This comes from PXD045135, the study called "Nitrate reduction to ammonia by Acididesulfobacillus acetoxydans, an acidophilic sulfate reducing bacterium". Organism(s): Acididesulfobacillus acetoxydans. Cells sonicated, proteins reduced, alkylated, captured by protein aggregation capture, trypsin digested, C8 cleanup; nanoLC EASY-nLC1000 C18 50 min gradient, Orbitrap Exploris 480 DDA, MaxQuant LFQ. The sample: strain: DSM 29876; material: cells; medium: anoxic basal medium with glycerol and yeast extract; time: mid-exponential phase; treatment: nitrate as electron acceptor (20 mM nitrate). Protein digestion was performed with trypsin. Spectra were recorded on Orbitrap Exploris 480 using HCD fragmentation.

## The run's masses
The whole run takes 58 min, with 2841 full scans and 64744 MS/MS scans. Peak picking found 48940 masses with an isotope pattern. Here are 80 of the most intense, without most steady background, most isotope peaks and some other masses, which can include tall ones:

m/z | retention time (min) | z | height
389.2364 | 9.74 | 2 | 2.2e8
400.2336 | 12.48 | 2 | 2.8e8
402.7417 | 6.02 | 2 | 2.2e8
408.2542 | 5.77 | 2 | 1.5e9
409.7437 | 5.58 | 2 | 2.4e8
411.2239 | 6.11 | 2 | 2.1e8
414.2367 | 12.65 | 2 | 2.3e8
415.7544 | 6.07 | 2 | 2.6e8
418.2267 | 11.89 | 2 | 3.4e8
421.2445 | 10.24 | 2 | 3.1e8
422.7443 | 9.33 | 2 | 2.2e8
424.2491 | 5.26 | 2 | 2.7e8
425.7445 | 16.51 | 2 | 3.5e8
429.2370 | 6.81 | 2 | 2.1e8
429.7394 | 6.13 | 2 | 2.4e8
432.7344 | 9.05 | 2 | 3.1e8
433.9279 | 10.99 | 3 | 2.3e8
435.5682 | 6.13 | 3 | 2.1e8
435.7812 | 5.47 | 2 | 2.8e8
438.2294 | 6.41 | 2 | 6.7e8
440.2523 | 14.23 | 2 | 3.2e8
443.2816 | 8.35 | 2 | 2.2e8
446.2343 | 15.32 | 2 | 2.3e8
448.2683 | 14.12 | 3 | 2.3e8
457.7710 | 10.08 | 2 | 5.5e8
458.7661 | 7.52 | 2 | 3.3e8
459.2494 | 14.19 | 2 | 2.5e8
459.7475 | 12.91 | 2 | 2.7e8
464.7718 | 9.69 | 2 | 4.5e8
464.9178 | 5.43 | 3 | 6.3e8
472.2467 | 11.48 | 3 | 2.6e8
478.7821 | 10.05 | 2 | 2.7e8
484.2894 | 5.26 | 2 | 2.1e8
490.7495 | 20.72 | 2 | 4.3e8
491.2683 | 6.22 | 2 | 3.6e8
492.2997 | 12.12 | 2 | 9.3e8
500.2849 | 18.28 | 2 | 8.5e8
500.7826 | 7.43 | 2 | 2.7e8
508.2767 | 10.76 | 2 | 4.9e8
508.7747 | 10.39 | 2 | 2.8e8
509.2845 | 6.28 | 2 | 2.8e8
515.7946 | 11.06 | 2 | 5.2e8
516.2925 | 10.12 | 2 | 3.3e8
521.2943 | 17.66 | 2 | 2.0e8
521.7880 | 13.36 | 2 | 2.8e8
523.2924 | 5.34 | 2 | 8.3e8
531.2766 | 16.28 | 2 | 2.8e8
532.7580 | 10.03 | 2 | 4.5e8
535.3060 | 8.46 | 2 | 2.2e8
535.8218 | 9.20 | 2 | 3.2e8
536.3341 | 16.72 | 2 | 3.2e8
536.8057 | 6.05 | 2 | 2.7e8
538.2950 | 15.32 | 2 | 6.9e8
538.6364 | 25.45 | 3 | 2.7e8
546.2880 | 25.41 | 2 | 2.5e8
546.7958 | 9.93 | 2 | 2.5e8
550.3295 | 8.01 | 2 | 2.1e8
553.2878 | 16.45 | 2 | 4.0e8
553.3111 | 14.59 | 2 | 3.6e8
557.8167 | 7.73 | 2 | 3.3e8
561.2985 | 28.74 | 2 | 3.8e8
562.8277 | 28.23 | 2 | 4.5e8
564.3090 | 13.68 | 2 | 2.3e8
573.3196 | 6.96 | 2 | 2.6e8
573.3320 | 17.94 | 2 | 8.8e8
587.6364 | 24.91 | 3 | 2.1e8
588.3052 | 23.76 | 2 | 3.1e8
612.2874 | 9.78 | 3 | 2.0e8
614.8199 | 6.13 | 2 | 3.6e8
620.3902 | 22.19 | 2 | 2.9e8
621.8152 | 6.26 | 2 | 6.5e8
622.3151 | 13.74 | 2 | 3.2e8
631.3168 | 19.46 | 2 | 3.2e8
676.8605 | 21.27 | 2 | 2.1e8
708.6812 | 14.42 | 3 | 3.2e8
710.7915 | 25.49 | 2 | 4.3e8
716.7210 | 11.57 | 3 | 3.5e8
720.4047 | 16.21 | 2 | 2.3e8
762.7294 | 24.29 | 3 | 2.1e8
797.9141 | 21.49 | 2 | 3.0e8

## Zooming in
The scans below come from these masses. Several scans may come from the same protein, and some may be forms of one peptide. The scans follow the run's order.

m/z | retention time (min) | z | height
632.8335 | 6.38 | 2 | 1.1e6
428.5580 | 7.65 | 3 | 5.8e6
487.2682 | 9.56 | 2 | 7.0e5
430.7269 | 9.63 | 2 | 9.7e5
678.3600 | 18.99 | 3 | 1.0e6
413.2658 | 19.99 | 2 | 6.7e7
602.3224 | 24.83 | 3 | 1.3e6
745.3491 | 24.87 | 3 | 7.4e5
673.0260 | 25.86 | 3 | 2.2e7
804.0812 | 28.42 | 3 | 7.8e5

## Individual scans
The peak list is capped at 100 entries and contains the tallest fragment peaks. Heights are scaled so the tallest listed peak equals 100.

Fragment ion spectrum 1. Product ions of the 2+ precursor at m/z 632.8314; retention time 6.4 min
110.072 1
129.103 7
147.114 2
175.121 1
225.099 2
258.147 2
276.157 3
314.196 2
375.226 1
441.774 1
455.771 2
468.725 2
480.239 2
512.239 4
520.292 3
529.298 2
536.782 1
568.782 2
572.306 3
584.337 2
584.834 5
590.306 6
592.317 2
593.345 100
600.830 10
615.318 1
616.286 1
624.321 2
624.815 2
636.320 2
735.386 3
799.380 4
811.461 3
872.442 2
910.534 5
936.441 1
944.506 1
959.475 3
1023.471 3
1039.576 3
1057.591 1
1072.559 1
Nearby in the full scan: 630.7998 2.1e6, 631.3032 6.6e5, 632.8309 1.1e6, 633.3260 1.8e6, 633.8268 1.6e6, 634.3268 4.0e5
Candidates, best first: {"KLSHYNVM(+15.99)TR": 0.90}
From: Formate dehydrogenase (DEACI_0613, A0A8S0WMR2)
Interpreted peaks:
600.830 → precursor-CH4SO 2+
512.239 → y8 2+
799.380 → y6
959.475 → y8-CH4SO
735.386 → y6-CH4SO
1023.471 → y8
468.725 → y7 2+
568.782 → y9 2+
480.239 → y8-CH4SO 2+
636.320 → y5
624.321 → precursor-NH3 2+
872.442 → y7-CH4SO
175.121 → y1
1072.559 → y9-CH4SO
536.782 → y9-CH4SO 2+
936.441 → y7
110.072 → H immonium

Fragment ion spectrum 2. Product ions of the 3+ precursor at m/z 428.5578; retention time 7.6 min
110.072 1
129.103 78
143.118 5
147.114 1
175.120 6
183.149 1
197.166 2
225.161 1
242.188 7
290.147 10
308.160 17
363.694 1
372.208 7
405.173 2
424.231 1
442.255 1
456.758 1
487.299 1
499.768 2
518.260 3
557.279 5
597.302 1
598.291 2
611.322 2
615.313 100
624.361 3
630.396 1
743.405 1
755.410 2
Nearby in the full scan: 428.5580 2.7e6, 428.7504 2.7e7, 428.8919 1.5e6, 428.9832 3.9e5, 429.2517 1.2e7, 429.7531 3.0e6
Candidates, best first: {"AVDDKMHQIAR": 0.90}
From: Cell division protein ZapA (DEACI_0609, A0A8S0VVQ7)
Interpreted peaks:
175.120 → y1
557.279 → y9 2+
143.118 → a2
624.361 → y5
598.291 → y10-NH3 2+
499.768 → y8 2+
755.410 → y6
487.299 → y4
442.255 → y7 2+
110.072 → H immonium
Further peaks fit a co-eluting peptide: IKPLDDR (2+), giving b2 242.188, y2 290.147, y3 405.173, y4 518.260, y5 615.313, y6 743.405

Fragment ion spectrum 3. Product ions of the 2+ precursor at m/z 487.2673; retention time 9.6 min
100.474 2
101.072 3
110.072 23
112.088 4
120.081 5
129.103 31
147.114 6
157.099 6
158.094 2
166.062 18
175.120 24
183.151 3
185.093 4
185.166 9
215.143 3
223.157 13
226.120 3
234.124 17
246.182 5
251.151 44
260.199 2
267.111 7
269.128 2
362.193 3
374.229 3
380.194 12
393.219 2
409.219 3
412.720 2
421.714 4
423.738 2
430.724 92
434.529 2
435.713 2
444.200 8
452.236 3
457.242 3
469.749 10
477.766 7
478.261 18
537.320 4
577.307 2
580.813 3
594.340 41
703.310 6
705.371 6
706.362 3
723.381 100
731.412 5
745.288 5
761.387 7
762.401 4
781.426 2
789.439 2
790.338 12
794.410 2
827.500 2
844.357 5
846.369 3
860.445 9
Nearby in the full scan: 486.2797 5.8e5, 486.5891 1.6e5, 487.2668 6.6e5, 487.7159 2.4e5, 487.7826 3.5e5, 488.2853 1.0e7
Candidates, best first: {"LHEGKFSR": 0.99}
From: Formate dehydrogenase (DEACI_0613, A0A8S0WMR2)
Interpreted peaks:
723.381 → y6
430.724 → y7 2+
251.151 → b2
594.340 → y5
175.120 → y1
110.072 → H immonium
478.261 → precursor-H2O 2+
223.157 → a2
380.194 → b3
860.445 → y7
267.111 → int(HE)
705.371 → y6-H2O
120.081 → F immonium
112.088 → R-NH3 immonium
421.714 → y7-H2O 2+
537.320 → y4
362.193 → y6 2+
706.362 → y6-NH3
409.219 → y3
577.307 → y5-NH3
158.094 → y1-NH3

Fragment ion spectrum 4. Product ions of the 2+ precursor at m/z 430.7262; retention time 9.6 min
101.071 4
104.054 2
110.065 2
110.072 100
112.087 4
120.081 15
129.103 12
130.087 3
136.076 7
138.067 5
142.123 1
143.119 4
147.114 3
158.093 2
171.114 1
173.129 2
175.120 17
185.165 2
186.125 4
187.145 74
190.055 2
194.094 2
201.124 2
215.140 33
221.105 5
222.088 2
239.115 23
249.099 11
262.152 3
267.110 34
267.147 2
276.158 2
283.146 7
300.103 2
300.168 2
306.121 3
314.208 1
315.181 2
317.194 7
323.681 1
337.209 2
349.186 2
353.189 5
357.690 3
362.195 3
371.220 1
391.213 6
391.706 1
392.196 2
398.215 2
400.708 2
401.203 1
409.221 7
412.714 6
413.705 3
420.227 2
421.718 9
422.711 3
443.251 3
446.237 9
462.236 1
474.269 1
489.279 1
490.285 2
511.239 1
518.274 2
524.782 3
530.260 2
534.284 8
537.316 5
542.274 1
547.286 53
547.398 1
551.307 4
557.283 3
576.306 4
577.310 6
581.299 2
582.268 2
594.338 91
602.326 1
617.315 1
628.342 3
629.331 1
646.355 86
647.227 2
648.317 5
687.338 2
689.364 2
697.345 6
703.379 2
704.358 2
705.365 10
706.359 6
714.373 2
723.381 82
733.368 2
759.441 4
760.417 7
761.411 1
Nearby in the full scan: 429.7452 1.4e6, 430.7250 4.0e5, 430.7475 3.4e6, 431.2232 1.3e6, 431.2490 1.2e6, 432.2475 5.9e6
Against scan 3, this peptide measures about 113.08 Da lighter. The peaks in common include that scan's y1, y3, y4, y5, y6 and y6 2+. Moved by the same mass: that scan's b3 to 267.110 (b2 here).
Candidates, best first: {"HEGKFSR": 0.99}
From: Formate dehydrogenase (DEACI_0613, A0A8S0WMR2)
Interpreted peaks:
110.072 → H immonium
594.338 → y5
723.381 → y6
267.110 → b2
239.115 → a2
175.120 → y1
120.081 → F immonium
249.099 → b2-H2O
705.365 → y6-H2O
421.718 → precursor-H2O 2+
409.221 → y3
706.359 → y6-NH3
577.310 → y5-NH3
391.213 → y3-H2O
537.316 → y4
353.189 → y6-H2O 2+
186.125 → int(GK)
112.087 → R-NH3 immonium
262.152 → y2
362.195 → y6 2+
306.121 → b3-H2O
582.268 → b5-NH3
158.093 → y1-NH3
420.227 → int(GKFS)
392.196 → y3-NH3
462.236 → int(EGKF)

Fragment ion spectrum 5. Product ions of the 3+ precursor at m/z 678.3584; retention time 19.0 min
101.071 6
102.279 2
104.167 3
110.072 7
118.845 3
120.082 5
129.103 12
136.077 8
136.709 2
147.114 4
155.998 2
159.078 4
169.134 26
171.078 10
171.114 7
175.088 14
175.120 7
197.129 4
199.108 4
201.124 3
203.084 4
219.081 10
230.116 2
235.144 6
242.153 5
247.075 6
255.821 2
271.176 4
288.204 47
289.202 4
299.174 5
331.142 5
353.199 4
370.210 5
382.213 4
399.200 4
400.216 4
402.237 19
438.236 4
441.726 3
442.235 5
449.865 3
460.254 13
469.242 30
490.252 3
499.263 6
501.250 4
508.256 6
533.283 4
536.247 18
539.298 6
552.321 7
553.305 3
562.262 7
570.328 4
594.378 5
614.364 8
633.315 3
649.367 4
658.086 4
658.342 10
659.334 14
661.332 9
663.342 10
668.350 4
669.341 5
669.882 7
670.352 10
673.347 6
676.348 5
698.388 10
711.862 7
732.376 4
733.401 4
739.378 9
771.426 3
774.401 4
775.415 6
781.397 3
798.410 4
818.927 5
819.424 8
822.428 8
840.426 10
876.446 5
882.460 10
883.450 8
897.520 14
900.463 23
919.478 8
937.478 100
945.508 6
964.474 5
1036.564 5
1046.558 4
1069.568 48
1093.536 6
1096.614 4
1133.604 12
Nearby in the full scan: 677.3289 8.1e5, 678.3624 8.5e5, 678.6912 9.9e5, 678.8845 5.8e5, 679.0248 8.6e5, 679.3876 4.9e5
Candidates, best first: {"LGTQGLQW(+15.99)PVPTAEHPGTK": 0.90}
From: Formate dehydrogenase (DEACI_0613, A0A8S0WMR2)
Interpreted peaks:
937.478 → y9
469.242 → y9 2+
900.463 → b8
402.237 → y4
536.247 → int(PTAEH)
659.334 → y12-H2O 2+
129.103 → y1-H2O
1133.604 → y11
840.426 → y8
698.388 → b7
882.460 → b8-H2O
739.378 → y7
919.478 → y9-H2O
552.321 → b6-H2O
171.114 → b2
110.072 → H immonium
539.298 → y5
101.071 → Q immonium
299.174 → int(QGL)
570.328 → b6
147.114 → y1
382.213 → b4-H2O
732.376 → y13 2+
501.250 → int(GLQW(+15.99))
553.305 → b6-NH3

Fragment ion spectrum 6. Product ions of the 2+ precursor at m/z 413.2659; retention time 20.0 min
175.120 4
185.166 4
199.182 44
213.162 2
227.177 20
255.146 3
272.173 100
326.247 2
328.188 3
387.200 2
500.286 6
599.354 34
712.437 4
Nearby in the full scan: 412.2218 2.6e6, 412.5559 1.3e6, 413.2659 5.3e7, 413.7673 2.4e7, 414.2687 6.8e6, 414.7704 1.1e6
Candidates, best first: {"LIVIDPR": 0.99}
From: Formate dehydrogenase (DEACI_0613, A0A8S0WMR2)
Interpreted peaks:
272.173 → y2
199.182 → a2
599.354 → y5
227.177 → b2
500.286 → y4
712.437 → y6
185.166 → int(IV-CO)
175.120 → y1
255.146 → y2-NH3
328.188 → int(VID)
213.162 → int(IV)
326.247 → b3
387.200 → y3

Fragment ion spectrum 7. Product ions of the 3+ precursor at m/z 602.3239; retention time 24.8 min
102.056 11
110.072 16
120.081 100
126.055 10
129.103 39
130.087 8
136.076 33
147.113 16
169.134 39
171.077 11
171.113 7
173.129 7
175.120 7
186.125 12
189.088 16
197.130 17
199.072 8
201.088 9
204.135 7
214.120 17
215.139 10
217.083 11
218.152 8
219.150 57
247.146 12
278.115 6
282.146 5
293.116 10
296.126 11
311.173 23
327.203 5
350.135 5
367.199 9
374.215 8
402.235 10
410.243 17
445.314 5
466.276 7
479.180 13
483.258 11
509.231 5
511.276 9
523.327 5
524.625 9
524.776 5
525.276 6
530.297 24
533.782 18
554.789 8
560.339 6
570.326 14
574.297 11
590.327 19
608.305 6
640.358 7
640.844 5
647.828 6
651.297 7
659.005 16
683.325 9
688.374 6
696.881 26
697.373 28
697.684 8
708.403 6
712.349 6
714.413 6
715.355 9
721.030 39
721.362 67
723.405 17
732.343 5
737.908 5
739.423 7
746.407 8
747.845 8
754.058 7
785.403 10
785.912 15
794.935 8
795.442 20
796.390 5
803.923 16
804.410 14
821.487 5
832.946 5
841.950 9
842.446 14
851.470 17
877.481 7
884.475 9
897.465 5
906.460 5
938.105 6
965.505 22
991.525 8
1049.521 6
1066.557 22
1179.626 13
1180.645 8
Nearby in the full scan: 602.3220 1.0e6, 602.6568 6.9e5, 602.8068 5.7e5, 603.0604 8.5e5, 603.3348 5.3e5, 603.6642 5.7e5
Candidates, best first: {"ESPVNVLTNGAYDKVAK": 0.99}
From: Formate dehydrogenase (DEACI_0613, A0A8S0WMR2)
Interpreted peaks:
129.103 → y1-H2O
136.076 → Y immonium
696.881 → y13 2+
530.297 → y15 3+
311.173 → int(PVN)
1066.557 → y10
965.505 → y9
590.327 → y11 2+
533.782 → y10 2+
723.405 → y6
410.243 → int(PVNV)
851.470 → y8
189.088 → a2
147.113 → y1
1179.626 → y11
483.258 → y9 2+
217.083 → b2
296.126 → b3-H2O
102.056 → a1
785.403 → b15-H2O 2+
199.072 → b2-H2O
130.087 → y1-NH3
746.407 → y14 2+
218.152 → y2
794.935 → y15 2+
608.305 → b6-H2O
560.339 → y5
1049.521 → y10-NH3
688.374 → y13-NH3 2+
525.276 → y10-NH3 2+
523.327 → int(PVNVL)
445.314 → y4
327.203 → int(NVL)
737.908 → y14-NH3 2+
350.135 → int(AYD)
524.776 → y10-H2O 2+
509.231 → b5-H2O

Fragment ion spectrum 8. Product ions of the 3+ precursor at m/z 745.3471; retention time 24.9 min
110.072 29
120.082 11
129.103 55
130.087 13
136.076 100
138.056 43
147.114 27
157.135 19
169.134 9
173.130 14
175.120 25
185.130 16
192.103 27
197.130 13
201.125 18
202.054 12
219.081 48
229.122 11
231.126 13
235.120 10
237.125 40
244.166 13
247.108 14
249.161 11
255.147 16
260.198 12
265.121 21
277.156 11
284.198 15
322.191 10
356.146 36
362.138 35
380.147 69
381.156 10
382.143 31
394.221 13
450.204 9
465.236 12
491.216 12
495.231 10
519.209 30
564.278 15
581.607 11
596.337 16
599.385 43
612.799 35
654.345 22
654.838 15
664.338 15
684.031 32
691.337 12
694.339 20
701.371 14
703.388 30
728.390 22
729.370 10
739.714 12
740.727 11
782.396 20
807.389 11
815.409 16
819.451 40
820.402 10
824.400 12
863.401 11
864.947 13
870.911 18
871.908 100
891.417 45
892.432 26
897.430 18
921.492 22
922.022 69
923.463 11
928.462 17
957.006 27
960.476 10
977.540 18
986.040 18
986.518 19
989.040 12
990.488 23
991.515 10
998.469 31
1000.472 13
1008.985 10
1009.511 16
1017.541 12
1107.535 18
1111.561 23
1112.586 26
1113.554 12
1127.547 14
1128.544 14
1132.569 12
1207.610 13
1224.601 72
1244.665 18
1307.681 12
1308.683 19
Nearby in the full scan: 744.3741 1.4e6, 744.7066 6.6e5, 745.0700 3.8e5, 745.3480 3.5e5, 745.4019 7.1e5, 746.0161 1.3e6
Candidates, best first: {"AM(+15.99)YIMGEDPVLTDADANHVR": 0.99}
From: Formate dehydrogenase (DEACI_0613, A0A8S0WMR2)
Interpreted peaks:
136.076 → Y immonium
219.081 → b2
998.469 → y9
382.143 → b3
110.072 → H immonium
175.120 → y1
1111.561 → y10
654.345 → y12 2+
694.339 → y6-NH3
782.396 → y7
1308.683 → y12 isotope
897.430 → y8
596.337 → y5
394.221 → y3-NH3
1307.681 → y12
495.231 → b4
Further peaks fit a co-eluting peptide: YTDLPEEYPHVAEFHTMR (3+), giving b2 265.121, b3 380.147, y5 691.337, y7 891.417, y8 990.488, y9 1127.547, y10 1224.601

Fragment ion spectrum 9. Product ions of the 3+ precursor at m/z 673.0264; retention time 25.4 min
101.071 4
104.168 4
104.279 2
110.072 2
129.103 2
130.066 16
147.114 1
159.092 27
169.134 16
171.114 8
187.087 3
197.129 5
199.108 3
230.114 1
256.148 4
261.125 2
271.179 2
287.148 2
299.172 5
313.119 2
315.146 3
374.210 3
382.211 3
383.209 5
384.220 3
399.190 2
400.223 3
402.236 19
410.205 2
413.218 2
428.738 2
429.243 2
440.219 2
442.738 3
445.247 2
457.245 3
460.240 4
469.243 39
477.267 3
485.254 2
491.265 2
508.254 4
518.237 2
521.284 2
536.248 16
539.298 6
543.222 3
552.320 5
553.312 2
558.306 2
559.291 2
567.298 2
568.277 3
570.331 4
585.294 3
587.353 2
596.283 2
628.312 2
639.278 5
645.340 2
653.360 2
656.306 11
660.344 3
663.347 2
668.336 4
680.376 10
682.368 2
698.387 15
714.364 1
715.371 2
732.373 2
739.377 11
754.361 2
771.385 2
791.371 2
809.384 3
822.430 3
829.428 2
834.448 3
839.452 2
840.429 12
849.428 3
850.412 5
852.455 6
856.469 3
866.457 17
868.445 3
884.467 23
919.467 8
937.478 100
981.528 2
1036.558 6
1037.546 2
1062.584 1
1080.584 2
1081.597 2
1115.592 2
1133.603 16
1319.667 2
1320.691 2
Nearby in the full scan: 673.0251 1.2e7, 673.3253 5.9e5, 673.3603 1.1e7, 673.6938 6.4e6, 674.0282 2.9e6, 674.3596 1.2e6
Relative to scan 5, the neutral mass is about 16.00 Da lighter. Recurring here: scan 5's y1, y4, y5, y7, y8, y9, y9 2+ and y11. Shifted by that mass: that scan's b8 to 884.467.
Candidates, best first: {"LGTQGLQWPVPTAEHPGTK": 0.99}
From: Formate dehydrogenase (DEACI_0613, A0A8S0WMR2)
Interpreted peaks:
937.478 → y9
469.243 → y9 2+
159.092 → W immonium
884.467 → b8
402.236 → y4
866.457 → b8-H2O
1133.603 → y11
536.248 → int(PTAEH)
169.134 → int(PV-CO)
698.387 → b7
840.429 → y8
739.377 → y7
680.376 → b7-H2O
919.467 → y9-H2O
171.114 → b2
539.298 → y5
1036.558 → y10
197.129 → int(PV)
299.172 → int(QGL)
383.209 → int(WPV)
552.320 → b6-H2O
570.331 → b6
101.071 → Q immonium
668.336 → y6
460.240 → y9-H2O 2+
856.469 → a8
660.344 → y12 2+
315.146 → int(QW)
382.211 → b4-H2O
400.223 → b4
199.108 → int(PT)
457.245 → b5
384.220 → y4-H2O
822.430 → y8-H2O
129.103 → y1-H2O
485.254 → int(GLQW)
567.298 → y11 2+
715.371 → y13-H2O 2+
110.072 → H immonium
521.284 → y5-H2O
558.306 → y11-H2O 2+
1319.667 → y12
981.528 → b9
1080.584 → b10
399.190 → int(PTAE)
440.219 → b5-NH3
1115.592 → y11-H2O
1062.584 → b10-H2O
147.114 → y1
230.114 → int(TQ)

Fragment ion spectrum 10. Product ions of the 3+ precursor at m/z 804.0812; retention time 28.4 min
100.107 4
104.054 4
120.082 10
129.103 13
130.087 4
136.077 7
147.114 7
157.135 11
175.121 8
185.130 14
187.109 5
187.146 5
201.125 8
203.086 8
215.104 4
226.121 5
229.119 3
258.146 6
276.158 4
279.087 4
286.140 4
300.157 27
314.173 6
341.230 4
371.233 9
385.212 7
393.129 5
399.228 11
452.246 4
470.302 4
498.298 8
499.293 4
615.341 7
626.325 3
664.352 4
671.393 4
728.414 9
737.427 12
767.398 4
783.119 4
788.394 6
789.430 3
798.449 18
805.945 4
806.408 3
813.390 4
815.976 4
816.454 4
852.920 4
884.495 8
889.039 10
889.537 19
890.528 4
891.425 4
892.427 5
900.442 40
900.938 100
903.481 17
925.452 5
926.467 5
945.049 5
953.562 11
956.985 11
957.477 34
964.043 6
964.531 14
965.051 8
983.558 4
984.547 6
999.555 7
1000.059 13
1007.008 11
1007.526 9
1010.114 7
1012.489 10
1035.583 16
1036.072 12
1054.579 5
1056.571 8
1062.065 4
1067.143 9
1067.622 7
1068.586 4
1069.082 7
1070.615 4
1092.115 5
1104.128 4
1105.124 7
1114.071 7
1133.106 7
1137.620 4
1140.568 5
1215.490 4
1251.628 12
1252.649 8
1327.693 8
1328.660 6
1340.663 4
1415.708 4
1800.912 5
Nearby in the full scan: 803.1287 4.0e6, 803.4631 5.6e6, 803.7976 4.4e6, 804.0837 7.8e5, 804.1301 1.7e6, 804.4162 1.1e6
Candidates, best first: {"LADVVLPGASFAEKSGTFTNTER": 0.90}
From: Formate dehydrogenase (DEACI_0613, A0A8S0WMR2)
Interpreted peaks:
900.442 → y17 2+
300.157 → b3
185.130 → b2
1251.628 → y11-H2O
956.985 → y18 2+
157.135 → a2
399.228 → b4
1012.489 → y9
120.082 → F immonium
371.233 → a4
175.121 → y1
498.298 → b5
385.212 → int(ADVV)
314.173 → int(DVV)
1140.568 → y10
226.121 → int(PGA)
925.452 → y8
891.425 → y17-H2O 2+
1340.663 → y12
470.302 → a5
1070.615 → b11

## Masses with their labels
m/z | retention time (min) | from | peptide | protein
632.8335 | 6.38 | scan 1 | KLSHYNVM(+15.99)TR | Formate dehydrogenase (A0A8S0WMR2)
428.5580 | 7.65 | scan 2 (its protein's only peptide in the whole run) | AVDDKMHQIAR | Cell division protein ZapA (A0A8S0VVQ7) (rests on one peptide)
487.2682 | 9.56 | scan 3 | LHEGKFSR | Formate dehydrogenase (A0A8S0WMR2)
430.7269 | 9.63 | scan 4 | HEGKFSR | Formate dehydrogenase (A0A8S0WMR2)
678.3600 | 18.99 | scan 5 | LGTQGLQW(+15.99)PVPTAEHPGTK | Formate dehydrogenase (A0A8S0WMR2)
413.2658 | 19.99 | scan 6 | LIVIDPR | Formate dehydrogenase (A0A8S0WMR2)
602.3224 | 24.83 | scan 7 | ESPVNVLTNGAYDKVAK | Formate dehydrogenase (A0A8S0WMR2)
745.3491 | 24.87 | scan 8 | AM(+15.99)YIMGEDPVLTDADANHVR | Formate dehydrogenase (A0A8S0WMR2)
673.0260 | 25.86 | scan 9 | LGTQGLQWPVPTAEHPGTK | Formate dehydrogenase (A0A8S0WMR2)
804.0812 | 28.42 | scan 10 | LADVVLPGASFAEKSGTFTNTER | Formate dehydrogenase (A0A8S0WMR2)

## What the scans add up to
- Scans 1, 3, 4, 5, 6, 7, 8, 9 and 10: 8 peptides of Formate dehydrogenase (DEACI_0613, A0A8S0WMR2). These scans cover residues 54-60, 252-271, 293-315, 375-393, 395-402, 432-441 and 505-521 of its 535 residues.